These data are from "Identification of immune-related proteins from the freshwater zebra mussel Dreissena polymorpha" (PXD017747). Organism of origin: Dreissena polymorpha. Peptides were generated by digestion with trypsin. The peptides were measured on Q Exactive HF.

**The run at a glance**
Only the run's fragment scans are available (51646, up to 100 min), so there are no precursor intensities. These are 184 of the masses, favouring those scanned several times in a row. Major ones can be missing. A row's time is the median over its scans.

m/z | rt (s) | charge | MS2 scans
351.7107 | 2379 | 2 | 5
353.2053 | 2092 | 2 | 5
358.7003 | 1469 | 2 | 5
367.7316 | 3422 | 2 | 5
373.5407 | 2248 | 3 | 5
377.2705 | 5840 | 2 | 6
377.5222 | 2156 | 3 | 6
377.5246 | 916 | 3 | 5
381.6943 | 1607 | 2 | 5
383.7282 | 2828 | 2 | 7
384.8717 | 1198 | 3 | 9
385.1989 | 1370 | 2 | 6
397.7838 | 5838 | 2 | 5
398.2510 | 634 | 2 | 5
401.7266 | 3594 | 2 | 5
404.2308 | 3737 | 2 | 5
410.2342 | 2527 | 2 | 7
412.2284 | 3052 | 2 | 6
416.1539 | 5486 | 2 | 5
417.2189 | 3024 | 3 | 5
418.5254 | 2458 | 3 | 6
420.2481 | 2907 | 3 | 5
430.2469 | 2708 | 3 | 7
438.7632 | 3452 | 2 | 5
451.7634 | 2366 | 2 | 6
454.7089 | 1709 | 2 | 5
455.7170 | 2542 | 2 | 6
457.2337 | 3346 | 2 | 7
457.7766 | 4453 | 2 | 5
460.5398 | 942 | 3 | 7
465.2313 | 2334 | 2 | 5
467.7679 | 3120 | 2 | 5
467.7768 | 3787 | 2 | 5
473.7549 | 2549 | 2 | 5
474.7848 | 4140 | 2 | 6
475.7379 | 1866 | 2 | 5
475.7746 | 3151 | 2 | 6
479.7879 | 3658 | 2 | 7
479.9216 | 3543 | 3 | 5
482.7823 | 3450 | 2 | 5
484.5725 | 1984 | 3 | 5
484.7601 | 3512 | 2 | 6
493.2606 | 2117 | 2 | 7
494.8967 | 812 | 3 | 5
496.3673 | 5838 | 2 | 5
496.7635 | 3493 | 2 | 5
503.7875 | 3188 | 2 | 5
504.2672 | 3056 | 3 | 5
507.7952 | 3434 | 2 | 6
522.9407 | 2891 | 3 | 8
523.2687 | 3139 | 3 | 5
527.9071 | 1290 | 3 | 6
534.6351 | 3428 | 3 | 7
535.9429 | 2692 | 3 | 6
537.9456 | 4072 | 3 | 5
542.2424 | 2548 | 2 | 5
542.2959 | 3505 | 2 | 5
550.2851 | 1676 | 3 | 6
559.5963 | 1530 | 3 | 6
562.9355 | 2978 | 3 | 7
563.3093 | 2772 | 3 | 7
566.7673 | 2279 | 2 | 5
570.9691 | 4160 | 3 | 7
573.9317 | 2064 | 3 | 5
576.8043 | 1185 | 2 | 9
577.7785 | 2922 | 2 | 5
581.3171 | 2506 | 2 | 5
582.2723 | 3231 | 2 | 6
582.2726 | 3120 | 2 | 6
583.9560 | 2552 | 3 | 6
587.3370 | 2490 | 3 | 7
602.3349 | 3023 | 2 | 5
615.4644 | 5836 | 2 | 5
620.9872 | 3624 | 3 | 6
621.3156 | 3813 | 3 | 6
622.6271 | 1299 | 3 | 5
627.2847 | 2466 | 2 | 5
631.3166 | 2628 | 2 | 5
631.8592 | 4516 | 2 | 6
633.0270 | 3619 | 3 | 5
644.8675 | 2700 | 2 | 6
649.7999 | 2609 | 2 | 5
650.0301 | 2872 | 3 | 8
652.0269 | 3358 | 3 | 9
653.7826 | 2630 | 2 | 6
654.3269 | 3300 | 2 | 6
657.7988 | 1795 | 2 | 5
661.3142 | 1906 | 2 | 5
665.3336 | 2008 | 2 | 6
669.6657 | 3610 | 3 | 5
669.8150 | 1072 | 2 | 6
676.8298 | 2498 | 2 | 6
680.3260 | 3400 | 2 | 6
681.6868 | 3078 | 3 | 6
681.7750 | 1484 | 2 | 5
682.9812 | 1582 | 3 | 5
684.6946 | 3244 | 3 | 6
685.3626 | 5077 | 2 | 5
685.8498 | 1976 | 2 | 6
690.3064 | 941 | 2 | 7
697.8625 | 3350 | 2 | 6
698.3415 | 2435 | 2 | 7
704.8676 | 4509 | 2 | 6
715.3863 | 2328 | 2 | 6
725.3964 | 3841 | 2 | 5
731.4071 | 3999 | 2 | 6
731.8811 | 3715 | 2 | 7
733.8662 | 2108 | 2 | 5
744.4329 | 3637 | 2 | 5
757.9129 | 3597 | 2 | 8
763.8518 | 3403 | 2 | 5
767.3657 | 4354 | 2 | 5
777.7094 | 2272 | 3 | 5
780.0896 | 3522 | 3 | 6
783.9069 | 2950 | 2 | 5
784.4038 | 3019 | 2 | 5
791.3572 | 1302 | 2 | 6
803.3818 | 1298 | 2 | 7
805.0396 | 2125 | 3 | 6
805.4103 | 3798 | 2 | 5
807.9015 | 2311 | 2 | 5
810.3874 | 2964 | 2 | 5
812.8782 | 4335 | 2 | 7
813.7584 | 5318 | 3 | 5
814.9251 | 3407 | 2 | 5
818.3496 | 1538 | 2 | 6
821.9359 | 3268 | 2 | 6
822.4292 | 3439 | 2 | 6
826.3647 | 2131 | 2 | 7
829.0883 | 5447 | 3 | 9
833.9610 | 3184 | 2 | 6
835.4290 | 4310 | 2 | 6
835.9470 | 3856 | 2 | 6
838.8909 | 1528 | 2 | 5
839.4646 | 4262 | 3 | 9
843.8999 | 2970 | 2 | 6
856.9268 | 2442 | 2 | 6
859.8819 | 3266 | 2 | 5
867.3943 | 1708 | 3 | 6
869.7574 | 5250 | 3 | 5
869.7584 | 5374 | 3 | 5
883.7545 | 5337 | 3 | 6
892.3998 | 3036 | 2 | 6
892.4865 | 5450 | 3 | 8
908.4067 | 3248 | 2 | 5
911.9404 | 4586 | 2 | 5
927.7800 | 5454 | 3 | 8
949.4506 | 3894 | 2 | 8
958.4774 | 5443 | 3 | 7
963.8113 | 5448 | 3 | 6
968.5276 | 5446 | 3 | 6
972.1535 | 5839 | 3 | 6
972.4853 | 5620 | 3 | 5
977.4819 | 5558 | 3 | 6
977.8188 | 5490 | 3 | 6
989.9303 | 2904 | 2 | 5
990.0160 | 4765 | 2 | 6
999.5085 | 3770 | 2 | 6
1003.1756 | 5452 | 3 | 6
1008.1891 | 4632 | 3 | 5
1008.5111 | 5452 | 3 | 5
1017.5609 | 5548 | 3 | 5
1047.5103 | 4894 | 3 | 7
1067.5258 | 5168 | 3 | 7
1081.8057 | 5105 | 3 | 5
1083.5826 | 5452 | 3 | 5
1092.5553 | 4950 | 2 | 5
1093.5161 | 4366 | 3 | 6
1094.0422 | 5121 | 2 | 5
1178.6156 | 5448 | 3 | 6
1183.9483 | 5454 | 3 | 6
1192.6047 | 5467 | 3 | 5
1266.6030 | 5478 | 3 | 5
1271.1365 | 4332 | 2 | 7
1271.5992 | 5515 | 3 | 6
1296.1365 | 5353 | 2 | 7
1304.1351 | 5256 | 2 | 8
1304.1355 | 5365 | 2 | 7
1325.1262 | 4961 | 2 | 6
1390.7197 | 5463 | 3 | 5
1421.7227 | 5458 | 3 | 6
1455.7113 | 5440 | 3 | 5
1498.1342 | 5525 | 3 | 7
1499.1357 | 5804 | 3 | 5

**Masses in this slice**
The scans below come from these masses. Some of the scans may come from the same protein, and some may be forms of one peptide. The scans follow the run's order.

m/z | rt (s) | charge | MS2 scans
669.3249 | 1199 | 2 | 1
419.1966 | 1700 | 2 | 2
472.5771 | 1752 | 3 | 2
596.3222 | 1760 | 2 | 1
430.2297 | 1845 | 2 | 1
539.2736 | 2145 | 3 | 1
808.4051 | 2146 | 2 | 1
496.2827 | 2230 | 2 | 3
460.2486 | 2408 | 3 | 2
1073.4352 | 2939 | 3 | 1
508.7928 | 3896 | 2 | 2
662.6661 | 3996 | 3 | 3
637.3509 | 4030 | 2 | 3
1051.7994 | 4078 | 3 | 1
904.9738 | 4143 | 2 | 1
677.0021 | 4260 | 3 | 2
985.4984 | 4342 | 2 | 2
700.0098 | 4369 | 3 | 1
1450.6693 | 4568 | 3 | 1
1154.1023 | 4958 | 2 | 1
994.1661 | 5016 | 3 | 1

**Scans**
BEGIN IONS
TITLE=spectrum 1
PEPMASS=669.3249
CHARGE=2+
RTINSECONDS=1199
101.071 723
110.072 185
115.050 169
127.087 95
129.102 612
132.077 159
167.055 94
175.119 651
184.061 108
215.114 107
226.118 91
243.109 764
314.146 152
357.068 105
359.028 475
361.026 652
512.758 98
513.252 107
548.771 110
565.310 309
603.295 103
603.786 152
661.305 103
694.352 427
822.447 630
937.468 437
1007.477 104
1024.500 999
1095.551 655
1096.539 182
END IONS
Candidate sequences:
1) GGQASDKENYLR: very strong, 99%
Labelled peaks:
y(1)+	175.119
y(4)+	565.310
y(5)+	694.352
y(6)+	822.447
y(7)+	937.468
y(8)+	1024.500
y(8)++	512.758
y(9)+	1095.551
b(2)+	115.050
b(3)+	243.109
b(4)+	314.146
y(8)-NH3+	1007.477
y(10)-H2O++	603.295
y(10)-NH3++	603.786
a(3)+	215.114
immonium Q	101.071

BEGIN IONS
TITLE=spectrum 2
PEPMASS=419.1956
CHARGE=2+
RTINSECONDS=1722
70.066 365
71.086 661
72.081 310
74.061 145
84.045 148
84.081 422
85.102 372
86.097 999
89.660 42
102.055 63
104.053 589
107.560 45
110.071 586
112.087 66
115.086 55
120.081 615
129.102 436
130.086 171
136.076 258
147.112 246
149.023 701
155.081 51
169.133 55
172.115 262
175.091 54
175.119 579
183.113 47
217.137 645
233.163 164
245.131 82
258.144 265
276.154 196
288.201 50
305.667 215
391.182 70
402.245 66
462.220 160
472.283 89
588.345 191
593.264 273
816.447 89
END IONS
Candidate sequences:
1) MLMADEK: strong, 90%
Labelled peaks:
y(1)+	147.112
y(2)+	276.154
y(3)+	391.182
y(4)+	462.220
y(5)+	593.264
b(2)+	245.131
y(1)-H2O+	129.102
y(1)-NH3+	130.086
y(2)-H2O+	258.144
a(2)+	217.137
immonium E-H2O	84.045
immonium K-NH3	84.081
immonium L/I	86.097
immonium E	102.055
immonium M	104.053

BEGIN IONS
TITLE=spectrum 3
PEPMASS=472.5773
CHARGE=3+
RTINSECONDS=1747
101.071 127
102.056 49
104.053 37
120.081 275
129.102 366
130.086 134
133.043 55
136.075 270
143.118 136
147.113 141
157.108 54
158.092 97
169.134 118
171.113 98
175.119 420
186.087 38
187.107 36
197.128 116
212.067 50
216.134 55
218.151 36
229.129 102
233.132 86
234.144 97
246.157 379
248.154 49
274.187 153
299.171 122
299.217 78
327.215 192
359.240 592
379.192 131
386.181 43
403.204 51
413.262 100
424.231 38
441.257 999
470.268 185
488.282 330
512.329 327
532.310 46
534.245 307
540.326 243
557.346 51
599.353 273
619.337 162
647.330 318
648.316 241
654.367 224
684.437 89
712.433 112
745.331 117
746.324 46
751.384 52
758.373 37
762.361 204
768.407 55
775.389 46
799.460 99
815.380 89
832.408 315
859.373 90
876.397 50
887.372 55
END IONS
Candidate sequences:
1) RGLNVNNC(+57.02)EIAR: very strong, 99%
Labelled peaks:
y(1)+	175.119
y(2)+	246.157
y(3)+	359.240
y(4)+	488.282
y(5)+	648.316
y(6)+	762.361
y(7)+	876.397
b(3)+	327.215
b(4)+	441.257
b(5)+	540.326
b(6)+	654.367
b(7)+	768.407
y(1)-H2O+	157.108
y(1)-NH3+	158.092
y(2)-NH3+	229.129
y(4)-H2O+	470.268
y(6)-NH3+	745.331
y(7)-NH3+	859.373
b(4)-NH3+	424.231
b(7)-NH3+	751.384
a(3)+	299.217
a(4)+	413.262
a(5)+	512.329
immonium E	102.056
immonium C(cam)	133.043
Probably mixed in: LGQIMNNR [z=2] - b(2)+ 171.113, b(3)+ 299.171, y(3)+ 403.204, y(4)+ 534.245, y(5)+ 647.330, y(6)+ 775.389, y(7)+ 832.408

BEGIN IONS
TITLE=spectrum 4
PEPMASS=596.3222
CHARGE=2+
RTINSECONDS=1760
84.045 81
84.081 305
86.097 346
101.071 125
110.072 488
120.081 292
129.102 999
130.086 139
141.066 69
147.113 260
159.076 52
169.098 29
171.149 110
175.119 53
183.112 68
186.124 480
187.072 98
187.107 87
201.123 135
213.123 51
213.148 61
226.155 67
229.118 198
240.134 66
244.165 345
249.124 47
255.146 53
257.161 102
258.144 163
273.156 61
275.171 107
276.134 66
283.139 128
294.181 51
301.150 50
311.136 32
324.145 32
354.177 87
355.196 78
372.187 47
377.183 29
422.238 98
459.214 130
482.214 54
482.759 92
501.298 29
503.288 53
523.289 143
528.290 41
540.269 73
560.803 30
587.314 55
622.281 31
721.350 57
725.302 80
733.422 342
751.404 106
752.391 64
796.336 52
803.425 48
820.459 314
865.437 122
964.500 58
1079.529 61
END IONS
Candidate sequences:
1) ADGKSPITFQK: very strong, 99%
Labelled peaks:
y(1)+	147.113
y(2)+	275.171
y(3)+	422.238
y(4)+	523.289
y(6)+	733.422
y(7)+	820.459
y(9)++	503.288
y(10)++	560.803
b(2)+	187.072
b(4)+	372.187
b(5)+	459.214
y(1)-H2O+	129.102
y(1)-NH3+	130.086
y(2)-H2O+	257.161
y(2)-NH3+	258.144
y(7)-NH3+	803.425
b(4)-H2O+	354.177
b(8)-H2O+	752.391
a(2)+	159.076
parent-H2O++	587.314
GKS-H2O internal	255.146
GKS internal	273.156
DGK internal	301.150
TFQ internal	377.183
immonium Q-NH3	84.045
immonium K-NH3	84.081
immonium L/I	86.097
immonium Q	101.071
immonium F	120.081

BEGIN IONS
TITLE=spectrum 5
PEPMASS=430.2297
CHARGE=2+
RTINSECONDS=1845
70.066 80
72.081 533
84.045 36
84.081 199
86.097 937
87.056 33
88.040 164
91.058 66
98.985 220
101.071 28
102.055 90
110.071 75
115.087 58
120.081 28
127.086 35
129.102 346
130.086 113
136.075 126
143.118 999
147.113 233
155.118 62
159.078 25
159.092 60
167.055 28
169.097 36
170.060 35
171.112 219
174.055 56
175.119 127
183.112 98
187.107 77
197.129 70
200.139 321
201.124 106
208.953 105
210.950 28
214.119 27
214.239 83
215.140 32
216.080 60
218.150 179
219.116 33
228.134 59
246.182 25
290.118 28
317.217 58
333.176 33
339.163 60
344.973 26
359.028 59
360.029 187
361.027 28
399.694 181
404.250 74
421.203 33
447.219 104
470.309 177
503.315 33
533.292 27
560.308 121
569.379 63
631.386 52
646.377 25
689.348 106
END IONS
Candidate sequences:
1) LGENLDAK: strong, 95%
Labelled peaks:
y(1)+	147.113
y(2)+	218.150
y(3)+	333.176
y(5)+	560.308
y(6)+	689.348
b(2)+	171.112
y(1)-H2O+	129.102
y(1)-NH3+	130.086
y(2)-H2O+	200.139
y(2)-NH3+	201.124
a(2)+	143.118
immonium E-H2O	84.045
immonium K-NH3	84.081
immonium L/I	86.097
immonium N	87.056
immonium D	88.040
immonium E	102.055

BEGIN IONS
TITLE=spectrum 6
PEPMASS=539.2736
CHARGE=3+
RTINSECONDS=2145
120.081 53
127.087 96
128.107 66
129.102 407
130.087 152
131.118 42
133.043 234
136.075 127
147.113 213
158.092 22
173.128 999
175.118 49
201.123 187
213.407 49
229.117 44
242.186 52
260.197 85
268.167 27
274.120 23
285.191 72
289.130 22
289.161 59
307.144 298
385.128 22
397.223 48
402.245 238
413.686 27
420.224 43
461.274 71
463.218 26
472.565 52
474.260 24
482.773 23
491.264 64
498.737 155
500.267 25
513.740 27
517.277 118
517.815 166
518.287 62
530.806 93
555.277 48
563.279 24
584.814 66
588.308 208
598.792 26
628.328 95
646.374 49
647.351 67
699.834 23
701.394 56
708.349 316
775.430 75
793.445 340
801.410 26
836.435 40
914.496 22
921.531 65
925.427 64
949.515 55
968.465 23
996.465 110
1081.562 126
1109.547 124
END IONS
Candidate sequences:
1) SIC(+57.02)SHLRDGVALC(+57.02)K: very strong, 99%
Labelled peaks:
y(1)+	147.113
y(2)+	307.144
y(3)+	420.224
y(4)+	491.264
y(6)+	647.351
y(10)++	584.814
y(11)++	628.328
y(12)++	708.349
y(12)+++	472.565
b(2)+	201.123
b(9)++	513.740
b(10)++	563.279
b(11)++	598.792
y(1)-H2O+	129.102
y(1)-NH3+	130.087
y(2)-H2O+	289.130
y(12)-NH3++	699.834
a(2)+	173.128
C(+57.02)SH internal	385.128
immonium C(cam)	133.043

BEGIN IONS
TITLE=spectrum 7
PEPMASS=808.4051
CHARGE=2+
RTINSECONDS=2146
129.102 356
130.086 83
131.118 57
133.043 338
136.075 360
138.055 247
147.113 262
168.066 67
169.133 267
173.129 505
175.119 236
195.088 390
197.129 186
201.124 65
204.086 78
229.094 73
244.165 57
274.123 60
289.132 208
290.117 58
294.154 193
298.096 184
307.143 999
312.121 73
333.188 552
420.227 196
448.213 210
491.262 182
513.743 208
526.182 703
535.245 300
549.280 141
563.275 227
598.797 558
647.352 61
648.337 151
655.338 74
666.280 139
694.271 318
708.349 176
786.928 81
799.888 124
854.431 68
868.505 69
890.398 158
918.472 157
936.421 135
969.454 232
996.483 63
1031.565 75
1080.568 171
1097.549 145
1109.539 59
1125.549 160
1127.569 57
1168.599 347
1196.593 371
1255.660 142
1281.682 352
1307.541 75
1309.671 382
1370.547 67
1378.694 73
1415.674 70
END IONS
The same neutral mass as scan 6, at another charge and at about the same time. Recurring here: that scan's b(10)++, b(11)++, y(1)+, y(2)+, y(3)+, y(4)+, y(6)+ and y(12)++.
Candidate sequences:
1) SIC(+57.02)SHLRDGVALC(+57.02)K: very strong, 99%
Labelled peaks:
y(1)+	147.113
y(2)+	307.143
y(3)+	420.227
y(4)+	491.262
y(6)+	647.352
y(8)+	918.472
y(9)+	1031.565
y(11)+	1255.660
y(12)+	1415.674
y(12)++	708.349
b(2)+	201.124
b(7)+	854.431
b(8)+	969.454
b(9)++	513.743
b(10)+	1125.549
b(10)++	563.275
b(11)+	1196.593
b(11)++	598.797
b(12)+	1309.671
b(12)++	655.338
y(1)-H2O+	129.102
y(1)-NH3+	130.086
y(2)-H2O+	289.132
y(2)-NH3+	290.117
a(2)+	173.129
a(10)+	1097.549
parent-NH3++	799.888
IC(+57.02) internal	274.123
immonium C(cam)	133.043

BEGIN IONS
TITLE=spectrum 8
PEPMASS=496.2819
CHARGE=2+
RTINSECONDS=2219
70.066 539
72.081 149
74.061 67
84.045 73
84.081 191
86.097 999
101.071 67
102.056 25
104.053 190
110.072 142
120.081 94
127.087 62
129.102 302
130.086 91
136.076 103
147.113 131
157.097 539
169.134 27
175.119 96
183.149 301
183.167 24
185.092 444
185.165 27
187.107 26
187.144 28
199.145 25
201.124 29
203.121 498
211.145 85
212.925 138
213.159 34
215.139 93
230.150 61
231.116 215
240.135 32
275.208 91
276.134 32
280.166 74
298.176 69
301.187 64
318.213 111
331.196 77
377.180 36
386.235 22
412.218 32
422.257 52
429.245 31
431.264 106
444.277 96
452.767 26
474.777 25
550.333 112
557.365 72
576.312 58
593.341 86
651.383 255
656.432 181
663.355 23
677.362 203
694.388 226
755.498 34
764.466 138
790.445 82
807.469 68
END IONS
Candidate sequences:
1) SPITFQK(+43.01)K: strong, 90%
Labelled peaks:
y(1)+	147.113
y(2)+	318.213
y(4)+	593.341
y(5)+	694.388
y(6)+	807.469
y(7)++	452.767
b(2)+	185.092
b(3)+	298.176
y(1)-H2O+	129.102
y(1)-NH3+	130.086
y(2)-NH3+	301.187
y(3)-NH3+	429.245
y(4)-NH3+	576.312
y(5)-NH3+	677.362
y(6)-NH3+	790.445
b(3)-H2O+	280.166
a(2)+	157.097
PI-CO internal	183.149
IT-CO internal	187.144
PI internal	211.145
IT internal	215.139
FQ internal	276.134
TFQ internal	377.180
immonium P	70.066
immonium T	74.061
immonium Q-NH3	84.045
immonium K-NH3	84.081
immonium L/I	86.097
immonium Q	101.071
immonium F	120.081

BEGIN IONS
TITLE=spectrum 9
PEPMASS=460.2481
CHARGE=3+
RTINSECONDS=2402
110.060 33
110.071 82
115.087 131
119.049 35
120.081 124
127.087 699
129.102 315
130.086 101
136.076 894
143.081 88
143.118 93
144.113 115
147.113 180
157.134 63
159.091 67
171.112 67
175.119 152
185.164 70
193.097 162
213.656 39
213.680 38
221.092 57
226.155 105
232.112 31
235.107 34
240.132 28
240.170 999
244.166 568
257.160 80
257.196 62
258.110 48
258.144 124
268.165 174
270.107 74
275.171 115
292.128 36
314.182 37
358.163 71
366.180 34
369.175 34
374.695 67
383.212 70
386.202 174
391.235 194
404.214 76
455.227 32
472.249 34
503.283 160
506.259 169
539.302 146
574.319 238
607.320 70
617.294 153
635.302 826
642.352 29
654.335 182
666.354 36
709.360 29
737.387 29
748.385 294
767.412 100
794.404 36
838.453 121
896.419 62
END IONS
Candidate sequences:
1) AAK(+43.01)TGLGYAVEQK: strong, 85%
Labelled peaks:
y(1)+	147.113
y(2)+	275.171
y(3)+	404.214
y(4)+	503.283
y(5)+	574.319
y(6)+	737.387
y(7)+	794.404
b(2)+	143.081
b(3)+	314.182
b(5)+	472.249
b(7)+	642.352
y(1)-H2O+	129.102
y(1)-NH3+	130.086
y(2)-H2O+	257.160
y(2)-NH3+	258.144
y(3)-H2O+	386.202
b(5)-NH3+	455.227
a(2)+	115.087
GYA internal	292.128
immonium Y	136.076

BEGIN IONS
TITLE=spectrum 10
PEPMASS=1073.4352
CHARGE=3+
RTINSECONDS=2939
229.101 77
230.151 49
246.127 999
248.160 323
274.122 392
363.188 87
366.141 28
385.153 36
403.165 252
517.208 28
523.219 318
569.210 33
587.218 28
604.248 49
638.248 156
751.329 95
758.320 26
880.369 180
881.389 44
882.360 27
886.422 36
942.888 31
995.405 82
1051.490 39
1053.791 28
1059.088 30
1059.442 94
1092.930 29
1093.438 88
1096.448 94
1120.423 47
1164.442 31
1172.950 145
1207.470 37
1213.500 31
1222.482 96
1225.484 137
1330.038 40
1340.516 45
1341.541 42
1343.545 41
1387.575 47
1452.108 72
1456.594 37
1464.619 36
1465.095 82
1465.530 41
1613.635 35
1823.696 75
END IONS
Candidate sequences: no confident match

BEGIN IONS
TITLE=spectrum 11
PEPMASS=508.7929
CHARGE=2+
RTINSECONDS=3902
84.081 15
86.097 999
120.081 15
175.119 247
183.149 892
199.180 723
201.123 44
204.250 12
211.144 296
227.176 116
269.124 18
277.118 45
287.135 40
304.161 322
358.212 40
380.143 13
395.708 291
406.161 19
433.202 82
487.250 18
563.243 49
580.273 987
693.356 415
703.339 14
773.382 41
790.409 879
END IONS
Candidate sequences:
1) IIPIFEER: very strong, 99%
Labelled peaks:
y(1)+	175.119
y(2)+	304.161
y(3)+	433.202
y(4)+	580.273
y(5)+	693.356
y(6)+	790.409
y(6)++	395.708
b(2)+	227.176
y(2)-NH3+	287.135
y(4)-NH3+	563.243
y(6)-NH3+	773.382
a(2)+	199.180
IP-CO internal	183.149
IP internal	211.144
FE internal	277.118
PIF internal	358.212
FEE internal	406.161
immonium L/I	86.097
immonium F	120.081

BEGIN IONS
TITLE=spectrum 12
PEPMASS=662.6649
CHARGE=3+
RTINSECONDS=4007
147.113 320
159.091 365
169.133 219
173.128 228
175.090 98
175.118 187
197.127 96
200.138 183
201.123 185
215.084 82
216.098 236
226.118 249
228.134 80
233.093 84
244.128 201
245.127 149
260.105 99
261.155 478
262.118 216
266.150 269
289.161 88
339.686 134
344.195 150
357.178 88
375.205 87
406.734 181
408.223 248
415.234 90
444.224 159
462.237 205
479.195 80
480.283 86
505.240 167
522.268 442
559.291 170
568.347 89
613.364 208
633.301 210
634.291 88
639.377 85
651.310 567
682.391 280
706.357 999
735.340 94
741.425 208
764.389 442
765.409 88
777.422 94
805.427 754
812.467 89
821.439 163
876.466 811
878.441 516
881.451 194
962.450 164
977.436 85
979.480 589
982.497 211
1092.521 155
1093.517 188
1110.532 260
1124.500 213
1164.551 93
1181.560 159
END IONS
Candidate sequences:
1) KVM(+15.99)SPFVAMTNIENFNK: very strong, 99%
Labelled peaks:
y(1)+	147.113
y(2)+	261.155
y(3)+	408.223
y(4)+	522.268
y(5)+	651.310
y(6)+	764.389
y(7)+	878.441
y(8)+	979.480
y(9)+	1110.532
y(10)+	1181.560
b(3)+	375.205
b(4)+	462.237
b(5)+	559.291
b(6)+	706.357
b(7)+	805.427
b(8)+	876.466
y(2)-NH3+	244.128
y(4)-NH3+	505.240
y(5)-H2O+	633.301
y(5)-NH3+	634.291
y(8)-NH3+	962.450
y(9)-H2O+	1092.521
b(4)-H2O+	444.224
b(7)-CH4SO+	741.425
b(8)-CH4SO+	812.467
NI-CO internal	200.138
MT-H2O internal	215.084
TN internal	216.098
NI internal	228.134
MT internal	233.093
PF internal	245.127
NF internal	262.118
PFV internal	344.195
NIE internal	357.178
PFVA internal	415.234
M(+15.99)SPF internal	479.195
y(9)-H2O+ iso1	1093.517

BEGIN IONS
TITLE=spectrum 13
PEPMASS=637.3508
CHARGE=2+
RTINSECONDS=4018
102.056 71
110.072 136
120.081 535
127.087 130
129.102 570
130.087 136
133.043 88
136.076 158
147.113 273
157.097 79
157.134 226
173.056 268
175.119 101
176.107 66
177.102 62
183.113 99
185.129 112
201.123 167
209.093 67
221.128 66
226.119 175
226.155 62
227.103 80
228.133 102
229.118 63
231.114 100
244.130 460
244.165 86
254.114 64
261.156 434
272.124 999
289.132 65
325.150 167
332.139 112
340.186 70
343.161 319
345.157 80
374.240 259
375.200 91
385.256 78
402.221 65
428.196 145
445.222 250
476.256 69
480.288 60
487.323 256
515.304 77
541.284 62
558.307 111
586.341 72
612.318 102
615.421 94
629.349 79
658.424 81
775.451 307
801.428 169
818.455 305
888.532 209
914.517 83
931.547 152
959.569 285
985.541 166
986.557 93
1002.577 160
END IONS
Candidate sequences:
1) DGVALC(+57.02)K(+43.01)LINK: strong, 90%
Labelled peaks:
y(1)+	147.113
y(2)+	261.156
y(3)+	374.240
y(4)+	487.323
y(5)+	658.424
y(6)+	818.455
y(7)+	931.547
y(8)+	1002.577
b(2)+	173.056
b(3)+	272.124
b(4)+	343.161
y(1)-H2O+	129.102
y(1)-NH3+	130.087
y(6)-NH3+	801.428
y(7)-NH3+	914.517
y(8)-NH3+	985.541
b(3)-H2O+	254.114
b(4)-H2O+	325.150
a(3)+	244.130
GV internal	157.097
AL-CO internal	157.134
AL internal	185.129
IN internal	228.133
C(+57.02)K(+43.01) internal	332.139
ALC(+57.02) internal	345.157
LC(+57.02)K(+43.01) internal	445.222
LC(+57.02)K(+43.01)L internal	558.307
immonium C(cam)	133.043

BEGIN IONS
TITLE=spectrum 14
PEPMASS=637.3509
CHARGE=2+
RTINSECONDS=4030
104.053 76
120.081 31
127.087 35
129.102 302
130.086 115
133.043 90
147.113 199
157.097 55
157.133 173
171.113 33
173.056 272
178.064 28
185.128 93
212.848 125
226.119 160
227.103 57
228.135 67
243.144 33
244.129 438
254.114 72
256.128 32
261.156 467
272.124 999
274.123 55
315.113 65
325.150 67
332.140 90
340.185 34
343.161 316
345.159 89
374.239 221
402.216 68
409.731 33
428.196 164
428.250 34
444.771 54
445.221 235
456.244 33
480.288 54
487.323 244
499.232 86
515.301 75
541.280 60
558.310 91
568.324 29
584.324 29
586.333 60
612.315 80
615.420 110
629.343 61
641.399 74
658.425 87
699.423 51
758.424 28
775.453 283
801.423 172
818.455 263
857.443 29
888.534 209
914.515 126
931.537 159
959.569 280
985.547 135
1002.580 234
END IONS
The same precursor as scan 13 and at about the same time. Recurring here: that scan's y(1)+, y(2)+, y(3)+, y(4)+, y(5)+, y(6)+, y(7)+ and y(8)+.
Candidate sequences:
1) DGVALC(+57.02)K(+43.01)LINK: strong, 90%
Labelled peaks:
y(1)+	147.113
y(2)+	261.156
y(3)+	374.239
y(4)+	487.323
y(5)+	658.425
y(6)+	818.455
y(6)++	409.731
y(7)+	931.537
y(8)+	1002.580
b(2)+	173.056
b(3)+	272.124
b(4)+	343.161
b(5)+	456.244
y(1)-H2O+	129.102
y(1)-NH3+	130.086
y(2)-H2O+	243.144
y(5)-NH3+	641.399
y(6)-NH3+	801.423
y(7)-NH3+	914.515
y(8)-NH3+	985.547
b(3)-H2O+	254.114
b(4)-H2O+	325.150
a(3)+	244.129
a(5)+	428.250
GV internal	157.097
AL-CO internal	157.133
VA internal	171.113
AL internal	185.128
IN internal	228.135
LC(+57.02) internal	274.123
C(+57.02)K(+43.01) internal	332.140
ALC(+57.02) internal	345.159
LC(+57.02)K(+43.01) internal	445.221
LC(+57.02)K(+43.01)L internal	558.310
immonium C(cam)	133.043

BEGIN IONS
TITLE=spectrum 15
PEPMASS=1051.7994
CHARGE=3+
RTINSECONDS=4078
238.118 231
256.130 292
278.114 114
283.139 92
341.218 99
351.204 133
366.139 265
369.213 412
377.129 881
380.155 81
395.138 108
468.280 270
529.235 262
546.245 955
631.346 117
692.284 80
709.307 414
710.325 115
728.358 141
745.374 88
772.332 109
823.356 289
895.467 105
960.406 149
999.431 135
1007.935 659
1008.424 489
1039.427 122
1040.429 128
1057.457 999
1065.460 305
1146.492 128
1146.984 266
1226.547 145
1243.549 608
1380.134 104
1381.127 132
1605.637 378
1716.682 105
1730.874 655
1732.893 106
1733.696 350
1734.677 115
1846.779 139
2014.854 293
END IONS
Candidate sequences:
1) FSC(+57.02)PGTLVYNPAIQSC(+57.02)DWPHNYPC(+57.02)RN: strong, 90%
Labelled peaks:
y(4)+	546.245
y(5)+	709.307
y(6)+	823.356
y(7)+	960.406
y(8)+	1057.457
y(8)++	529.235
y(9)+	1243.549
y(12)+	1605.637
y(13)+	1733.696
y(14)+	1846.779
y(16)+	2014.854
y(16)++	1007.935
y(18)++	1146.492
y(23)++	1380.134
b(3)+	395.138
y(5)-NH3+	692.284
y(8)-NH3+	1040.429
y(13)-NH3+	1716.682
y(16)-NH3++	999.431
b(3)-H2O+	377.129
PGT-H2O internal	238.118
PGT internal	256.130
YN internal	278.114
NPA internal	283.139
PGTL internal	369.213
PGTLV internal	468.280
PGTLVY internal	631.346
y(18)++ iso1	1146.984

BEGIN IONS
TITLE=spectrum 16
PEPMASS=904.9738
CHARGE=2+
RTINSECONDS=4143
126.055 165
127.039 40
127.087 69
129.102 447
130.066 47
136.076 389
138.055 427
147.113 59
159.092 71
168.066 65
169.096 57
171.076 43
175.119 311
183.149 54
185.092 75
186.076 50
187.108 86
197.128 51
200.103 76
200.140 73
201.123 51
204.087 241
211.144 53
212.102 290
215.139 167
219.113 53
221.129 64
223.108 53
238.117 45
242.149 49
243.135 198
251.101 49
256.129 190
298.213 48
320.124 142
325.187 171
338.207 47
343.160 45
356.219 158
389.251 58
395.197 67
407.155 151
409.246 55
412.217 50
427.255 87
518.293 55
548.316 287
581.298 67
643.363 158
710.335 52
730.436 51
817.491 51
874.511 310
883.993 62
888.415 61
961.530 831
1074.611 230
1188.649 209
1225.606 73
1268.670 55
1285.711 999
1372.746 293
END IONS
Candidate sequences:
1) VSSYSPNISGSLVETLR: very strong, 99%
Labelled peaks:
y(1)+	175.119
y(3)+	389.251
y(4)+	518.293
y(6)+	730.436
y(7)+	817.491
y(8)+	874.511
y(9)+	961.530
y(10)+	1074.611
y(11)+	1188.649
y(12)+	1285.711
y(12)++	643.363
y(13)+	1372.746
b(2)+	187.108
y(12)-NH3+	1268.670
b(2)-H2O+	169.096
b(3)-H2O+	256.129
SP internal	185.092
TL-H2O internal	197.128
IS internal	201.123
PN internal	212.102
TL internal	215.139
SY-CO internal	223.108
SY internal	251.101
PNI internal	325.187
SPNI internal	412.217
immonium Y	136.076

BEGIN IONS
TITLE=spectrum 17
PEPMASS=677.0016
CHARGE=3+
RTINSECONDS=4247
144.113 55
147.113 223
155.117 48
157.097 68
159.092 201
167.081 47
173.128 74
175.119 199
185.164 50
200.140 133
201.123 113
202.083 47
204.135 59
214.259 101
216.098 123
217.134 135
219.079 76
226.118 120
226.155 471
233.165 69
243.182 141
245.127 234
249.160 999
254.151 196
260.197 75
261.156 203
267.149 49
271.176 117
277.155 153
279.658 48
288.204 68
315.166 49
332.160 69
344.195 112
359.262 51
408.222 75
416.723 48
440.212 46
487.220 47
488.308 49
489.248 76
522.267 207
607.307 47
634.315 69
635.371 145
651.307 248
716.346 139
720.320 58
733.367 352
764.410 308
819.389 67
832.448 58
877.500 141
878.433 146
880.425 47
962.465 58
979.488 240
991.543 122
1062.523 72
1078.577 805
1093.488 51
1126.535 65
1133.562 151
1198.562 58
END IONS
Against scan 12, the neutral mass is about 43.01 Da heavier. Shared peaks include that scan's y(1)+, y(2)+, y(3)+, y(4)+, y(5)+, y(7)+ and y(8)+.
Candidate sequences:
1) (+43.01)-KVMSPFVAM(+15.99)TNIENFNK: moderate, 65%
2) K(+43.01)VMSPFVAM(+15.99)TNIENFNK: very weak, 25%
Labelled peaks, assuming the first:
y(1)+	147.113
y(2)+	261.156
y(3)+	408.222
y(4)+	522.267
y(5)+	651.307
y(7)+	878.433
y(8)+	979.488
y(9)+	1126.535
b(2)+	271.176
b(4)+	489.248
b(4)++	245.127
b(6)+	733.367
b(7)+	832.448
b(7)++	416.723
y(8)-NH3+	962.465
y(9)-CH4SO+	1062.523
b(2)-NH3+	254.151
b(6)-NH3+	716.346
b(10)-H2O+	1133.562
a(1)+	144.113
a(2)+	243.182
SPF internal	332.160
PFV internal	344.195

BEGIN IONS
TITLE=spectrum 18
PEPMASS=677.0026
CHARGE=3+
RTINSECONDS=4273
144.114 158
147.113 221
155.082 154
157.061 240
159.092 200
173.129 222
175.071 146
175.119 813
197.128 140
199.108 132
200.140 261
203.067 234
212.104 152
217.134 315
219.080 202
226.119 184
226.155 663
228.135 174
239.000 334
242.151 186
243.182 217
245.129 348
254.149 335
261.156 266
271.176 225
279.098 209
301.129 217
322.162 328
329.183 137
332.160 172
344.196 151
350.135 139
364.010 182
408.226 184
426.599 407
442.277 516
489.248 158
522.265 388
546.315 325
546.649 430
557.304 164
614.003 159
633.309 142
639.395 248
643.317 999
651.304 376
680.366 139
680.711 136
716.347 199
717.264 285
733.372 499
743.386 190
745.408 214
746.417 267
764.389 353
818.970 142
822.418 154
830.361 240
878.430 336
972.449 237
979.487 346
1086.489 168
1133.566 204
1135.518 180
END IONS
Against scan 12, this peptide measures about 43.01 Da heavier. The peaks in common include that scan's y(1)+, y(2)+, y(3)+, y(4)+, y(5)+, y(6)+, y(7)+ and y(8)+.
Candidate sequences:
1) K(+43.01)VMSPFVAM(+15.99)TNIENFNK: weak, 60%
2) (+43.01)-KVMSPFVAM(+15.99)TNIENFNK: very weak, 30%
Labelled peaks, assuming the first:
y(1)+	147.113
y(2)+	261.156
y(3)+	408.226
y(4)+	522.265
y(5)+	651.304
y(6)+	764.389
y(7)+	878.430
y(8)+	979.487
b(2)+	271.176
b(4)+	489.248
b(4)++	245.129
b(6)+	733.372
b(11)++	633.309
b(2)-NH3+	254.149
b(6)-NH3+	716.347
b(10)-H2O+	1133.566
a(1)+	144.114
a(2)+	243.182
TNI internal	329.183
SPF internal	332.160
PFV internal	344.196

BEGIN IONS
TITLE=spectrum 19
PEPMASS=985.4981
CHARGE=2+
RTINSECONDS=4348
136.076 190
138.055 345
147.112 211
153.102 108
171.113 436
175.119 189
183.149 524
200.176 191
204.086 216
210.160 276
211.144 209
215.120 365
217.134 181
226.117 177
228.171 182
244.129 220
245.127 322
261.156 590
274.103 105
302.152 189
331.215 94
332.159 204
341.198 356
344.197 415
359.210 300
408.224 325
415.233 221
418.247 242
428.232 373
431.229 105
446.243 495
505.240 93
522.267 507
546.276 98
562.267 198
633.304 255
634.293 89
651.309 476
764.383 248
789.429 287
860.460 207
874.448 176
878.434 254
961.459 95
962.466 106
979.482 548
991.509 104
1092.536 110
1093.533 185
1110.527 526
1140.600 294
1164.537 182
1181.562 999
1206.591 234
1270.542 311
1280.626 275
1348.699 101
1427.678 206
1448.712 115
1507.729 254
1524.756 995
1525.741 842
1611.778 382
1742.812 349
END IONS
Relative to scan 12, this peptide measures about 15.99 Da lighter. Recurring here: that scan's y(3)+, y(4)+, y(5)+, y(6)+, y(7)+, y(8)+, y(9)+ and y(10)+. Shifted by that mass: that scan's b(3)+ to 359.210, b(4)+ to 446.243, b(7)+ to 789.429, b(8)+ to 860.460.
Candidate sequences:
1) KVMSPFVAMTNIENFNK: very strong, 99%
Labelled peaks:
y(1)+	147.112
y(2)+	261.156
y(3)+	408.224
y(4)+	522.267
y(5)+	651.309
y(6)+	764.383
y(7)+	878.434
y(8)+	979.482
y(9)+	1110.527
y(10)+	1181.562
y(11)+	1280.626
y(12)+	1427.678
y(13)+	1524.756
y(14)+	1611.778
y(15)+	1742.812
b(2)+	228.171
b(3)+	359.210
b(4)+	446.243
b(7)+	789.429
b(8)+	860.460
b(9)+	991.509
b(11)+	1206.591
b(13)+	1448.712
y(2)-NH3+	244.129
y(4)-NH3+	505.240
y(5)-H2O+	633.304
y(8)-H2O+	961.459
y(8)-NH3+	962.466
y(10)-NH3+	1164.537
y(13)-NH3+	1507.729
b(2)-H2O+	210.160
b(2)-NH3+	211.144
b(3)-H2O+	341.198
b(4)-H2O+	428.232
a(2)+	200.176
a(3)+	331.215
a(4)+	418.247
VA internal	171.113
PF-CO internal	217.134
PF internal	245.127
VAM internal	302.152
SPF internal	332.159
PFV internal	344.197
PFVA internal	415.233
SPFV internal	431.229
PFVAM internal	546.276

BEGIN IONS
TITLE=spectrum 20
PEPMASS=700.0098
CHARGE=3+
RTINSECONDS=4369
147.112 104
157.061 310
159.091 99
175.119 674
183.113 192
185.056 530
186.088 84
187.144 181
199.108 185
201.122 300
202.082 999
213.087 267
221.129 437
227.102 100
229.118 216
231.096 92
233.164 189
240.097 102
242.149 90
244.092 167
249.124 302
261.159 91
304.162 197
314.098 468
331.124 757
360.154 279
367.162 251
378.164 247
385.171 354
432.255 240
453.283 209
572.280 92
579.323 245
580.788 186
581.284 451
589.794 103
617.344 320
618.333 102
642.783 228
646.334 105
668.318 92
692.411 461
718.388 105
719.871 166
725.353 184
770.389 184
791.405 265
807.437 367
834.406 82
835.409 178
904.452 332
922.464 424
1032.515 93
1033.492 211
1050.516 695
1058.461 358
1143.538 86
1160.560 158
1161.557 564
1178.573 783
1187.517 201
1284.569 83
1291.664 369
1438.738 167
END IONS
Candidate sequences:
1) SNEVETFIQQDDLFKER: very strong, 99%
Labelled peaks:
y(1)+	175.119
y(2)+	304.162
y(3)+	432.255
y(4)+	579.323
y(5)+	692.411
y(6)+	807.437
y(7)+	922.464
y(8)+	1050.516
y(9)+	1178.573
y(9)++	589.794
y(10)+	1291.664
y(10)++	646.334
y(11)+	1438.738
y(11)++	719.871
y(12)++	770.389
b(2)+	202.082
b(3)+	331.124
y(7)-H2O+	904.452
y(8)-H2O+	1032.515
y(8)-NH3+	1033.492
y(9)-H2O+	1160.560
y(9)-NH3+	1161.557
y(9)-H2O++	580.788
y(9)-NH3++	581.284
b(2)-NH3+	185.056
b(3)-NH3+	314.098
EV-CO internal	201.122
ET-H2O internal	213.087
TF-CO internal	221.129
EV internal	229.118
ET internal	231.096
FI-CO internal	233.164
IQ internal	242.149
NE internal	244.092
TF internal	249.124
FI internal	261.159
ETF-H2O internal	360.154
ETF internal	378.164

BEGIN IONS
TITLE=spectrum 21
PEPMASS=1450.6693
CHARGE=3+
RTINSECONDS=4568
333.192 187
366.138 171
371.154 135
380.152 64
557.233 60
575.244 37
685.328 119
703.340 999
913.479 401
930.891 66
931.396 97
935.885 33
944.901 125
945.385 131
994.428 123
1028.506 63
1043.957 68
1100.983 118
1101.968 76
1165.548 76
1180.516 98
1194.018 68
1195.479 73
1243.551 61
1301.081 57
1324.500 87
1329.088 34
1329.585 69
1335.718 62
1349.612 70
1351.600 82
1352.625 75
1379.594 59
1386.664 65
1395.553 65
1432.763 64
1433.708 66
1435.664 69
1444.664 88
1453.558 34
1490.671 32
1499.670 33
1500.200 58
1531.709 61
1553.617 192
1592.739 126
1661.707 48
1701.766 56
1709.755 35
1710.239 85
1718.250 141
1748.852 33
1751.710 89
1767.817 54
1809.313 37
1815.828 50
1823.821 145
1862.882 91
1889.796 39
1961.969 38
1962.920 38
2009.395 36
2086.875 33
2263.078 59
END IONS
Candidate sequences:
1) MEQNYDREEEAGTPTHVVNWVN(+0.98)GVLQGEHDPIPGTDWK at M+1: strong, 85%
Labelled peaks:
y(2)+	333.192
y(6)+	703.340
y(8)+	913.479
y(9)+	1028.506
y(10)+	1165.548
y(14)+	1592.739
y(16)+	1748.852
y(18)+	1962.920
y(20)+	2263.078
b(9)+	1195.479
b(10)+	1324.500
b(11)+	1395.553
b(13)+	1553.617
b(15)+	1751.710
b(16)++	944.901
b(17)++	994.428
b(18)+	2086.875
b(18)++	1043.957
b(19)++	1100.983
b(20)++	1194.018
b(21)++	1243.551
b(22)++	1301.081
b(23)++	1329.585
b(25)++	1435.664
b(26)++	1499.670
b(32)++	1823.821
y(6)-H2O+	685.328
b(16)-H2O++	935.885
b(26)-H2O++	1490.671
b(30)-H2O++	1709.755
b(30)-NH3++	1710.239
parent-NH3+++	1444.664
PGTD internal	371.154
PGTDW internal	557.233

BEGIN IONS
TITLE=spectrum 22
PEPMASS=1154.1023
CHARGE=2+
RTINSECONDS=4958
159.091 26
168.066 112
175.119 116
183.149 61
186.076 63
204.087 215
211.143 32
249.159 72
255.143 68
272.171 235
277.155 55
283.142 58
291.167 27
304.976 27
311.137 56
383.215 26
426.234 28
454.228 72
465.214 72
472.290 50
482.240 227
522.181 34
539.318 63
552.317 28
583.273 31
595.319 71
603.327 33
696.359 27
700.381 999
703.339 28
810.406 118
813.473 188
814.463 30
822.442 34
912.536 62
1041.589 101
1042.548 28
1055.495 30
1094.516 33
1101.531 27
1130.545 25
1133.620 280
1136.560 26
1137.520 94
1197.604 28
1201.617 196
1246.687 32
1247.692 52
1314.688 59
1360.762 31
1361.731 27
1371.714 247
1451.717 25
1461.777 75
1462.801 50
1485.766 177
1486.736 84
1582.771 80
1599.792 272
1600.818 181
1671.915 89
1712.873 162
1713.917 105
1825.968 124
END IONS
Candidate sequences:
1) FYK(+43.01)LLNNGLC(+57.02)EVIPMTVPR: strong, 90%
Labelled peaks:
y(1)+	175.119
y(2)+	272.171
y(4)+	472.290
y(5)+	603.327
y(6)+	700.381
y(7)+	813.473
y(8)+	912.536
y(9)+	1041.589
y(10)+	1201.617
y(11)+	1314.688
y(12)+	1371.714
y(13)+	1485.766
y(14)+	1599.792
y(15)+	1712.873
y(16)+	1825.968
b(2)+	311.137
b(3)+	482.240
b(4)+	595.319
b(6)+	822.442
y(2)-NH3+	255.143
y(14)-NH3+	1582.771
b(3)-NH3+	465.214
a(2)+	283.142
IP-CO internal	183.149
IP internal	211.143

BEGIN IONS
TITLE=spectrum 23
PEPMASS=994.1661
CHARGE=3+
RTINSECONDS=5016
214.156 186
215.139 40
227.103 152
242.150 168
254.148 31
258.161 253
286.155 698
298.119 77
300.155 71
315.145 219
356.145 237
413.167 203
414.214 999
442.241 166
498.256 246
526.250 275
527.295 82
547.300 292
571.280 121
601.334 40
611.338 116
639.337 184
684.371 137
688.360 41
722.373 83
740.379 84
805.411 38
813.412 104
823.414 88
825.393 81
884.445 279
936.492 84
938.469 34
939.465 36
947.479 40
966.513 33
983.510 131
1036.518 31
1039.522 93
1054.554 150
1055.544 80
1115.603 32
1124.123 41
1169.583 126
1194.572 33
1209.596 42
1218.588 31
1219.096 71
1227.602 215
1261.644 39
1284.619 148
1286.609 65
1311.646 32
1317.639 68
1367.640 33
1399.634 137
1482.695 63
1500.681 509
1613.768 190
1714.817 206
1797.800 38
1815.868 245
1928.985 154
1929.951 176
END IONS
Candidate sequences:
1) VWQIPEEGILTTITDDDAVAELEGHTK: very strong, 99%
Labelled peaks:
y(4)+	442.241
y(5)+	571.280
y(6)+	684.371
y(7)+	813.412
y(8)+	884.445
y(9)+	983.510
y(10)+	1054.554
y(11)+	1169.583
y(12)+	1284.619
y(13)+	1399.634
y(14)+	1500.681
y(15)+	1613.768
y(16)+	1714.817
y(17)+	1815.868
y(23)++	1227.602
b(2)+	286.155
b(3)+	414.214
b(4)+	527.295
b(8)+	939.465
y(23)-H2O++	1218.588
y(23)-NH3++	1219.096
a(2)+	258.161
QI-CO internal	214.156
LT internal	215.139
PE internal	227.103
QI internal	242.150
EGI internal	300.155
WQ internal	315.145
PEE internal	356.145
PEEG internal	413.167
PEEGI internal	526.250
PEEGIL internal	639.337

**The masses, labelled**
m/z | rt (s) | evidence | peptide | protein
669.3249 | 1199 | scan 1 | GGQASDKENYLR | Chitinase (A0A9D4DZV5)
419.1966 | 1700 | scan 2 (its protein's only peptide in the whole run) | MLMADEK | Sushi, von Willebrand factor type A, EGF and pentraxin domain-containing protein 1 (A0A9D3Y9H7) (rests on one peptide)
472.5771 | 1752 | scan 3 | RGLNVNNC(+57.02)EIAR | Coronin (A0A9D4EDQ1)
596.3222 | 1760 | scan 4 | ADGKSPITFQK | Calponin-homology (CH) domain-containing protein (A0A9D4S1G5)
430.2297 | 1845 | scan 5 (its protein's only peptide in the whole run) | LGENLDAK | RNA-directed DNA polymerase (A0A9D4HFI4) (rests on one peptide)
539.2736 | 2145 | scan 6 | SIC(+57.02)SHLRDGVALC(+57.02)K | Calponin-homology (CH) domain-containing protein (A0A9D4S1G5)
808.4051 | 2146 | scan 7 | SIC(+57.02)SHLRDGVALC(+57.02)K | Calponin-homology (CH) domain-containing protein (A0A9D4S1G5)
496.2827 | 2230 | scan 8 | SPITFQK(+43.01)K | Calponin-homology (CH) domain-containing protein (A0A9D4S1G5)
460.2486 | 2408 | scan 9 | AAK(+43.01)TGLGYAVEQK | Calponin-homology (CH) domain-containing protein (A0A9D4S1G5)
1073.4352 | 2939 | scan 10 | no label | -
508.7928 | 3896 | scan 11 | IIPIFEER | alpha-L-fucosidase (A0A9D4RWN6)
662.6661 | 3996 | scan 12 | KVM(+15.99)SPFVAMTNIENFNK | Calponin-homology (CH) domain-containing protein (A0A9D4S1G5)
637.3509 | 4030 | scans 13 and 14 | DGVALC(+57.02)K(+43.01)LINK | Calponin-homology (CH) domain-containing protein (A0A9D4S1G5)
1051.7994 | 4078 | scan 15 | FSC(+57.02)PGTLVYNPAIQSC(+57.02)DWPHNYPC(+57.02)RN | Chitinase (A0A9D4DZV5)
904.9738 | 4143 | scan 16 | VSSYSPNISGSLVETLR | Amine oxidase domain-containing protein (A0A9D4IP87)
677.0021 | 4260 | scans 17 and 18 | (+43.01)-KVMSPFVAM(+15.99)TNIENFNK (site uncertain) | Calponin-homology (CH) domain-containing protein (A0A9D4S1G5)
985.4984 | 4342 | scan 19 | KVMSPFVAMTNIENFNK | Calponin-homology (CH) domain-containing protein (A0A9D4S1G5)
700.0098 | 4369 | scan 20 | SNEVETFIQQDDLFKER | Amine oxidase domain-containing protein (A0A9D4IP87)
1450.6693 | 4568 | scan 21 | MEQNYDREEEAGTPTHVVNWVN(+0.98)GVLQGEHDPIPGTDWK at M+1 | Calponin-homology (CH) domain-containing protein (A0A9D4S1G5)
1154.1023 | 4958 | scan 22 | FYK(+43.01)LLNNGLC(+57.02)EVIPMTVPR | Coronin (A0A9D4EDQ1)
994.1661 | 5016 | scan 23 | VWQIPEEGILTTITDDDAVAELEGHTK | Coronin (A0A9D4EDQ1)

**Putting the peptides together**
- Scans 1 and 15: 2 peptides of Chitinase (DPMN_170692, A0A9D4DZV5). These scans cover residues 156-167 and 464-489 of its 489 residues.
- Scans 3, 22 and 23: 3 peptides of Coronin (DPMN_178952, A0A9D4EDQ1). These scans cover residues 107-133 and 322-352 of its 561 residues.
- Scans 4, 6, 7, 8, 9, 12, 13, 14, 17, 18, 19 and 21: 7 peptides of Calponin-homology (CH) domain-containing protein (DPMN_010357, A0A9D4S1G5). These scans cover residues 7-75 and 79-106 of its 166 residues.
- Scans 16 and 20: 2 peptides of Amine oxidase domain-containing protein (DPMN_159540, A0A9D4IP87). These scans cover residues 23-39 and 276-292 of its 574 residues.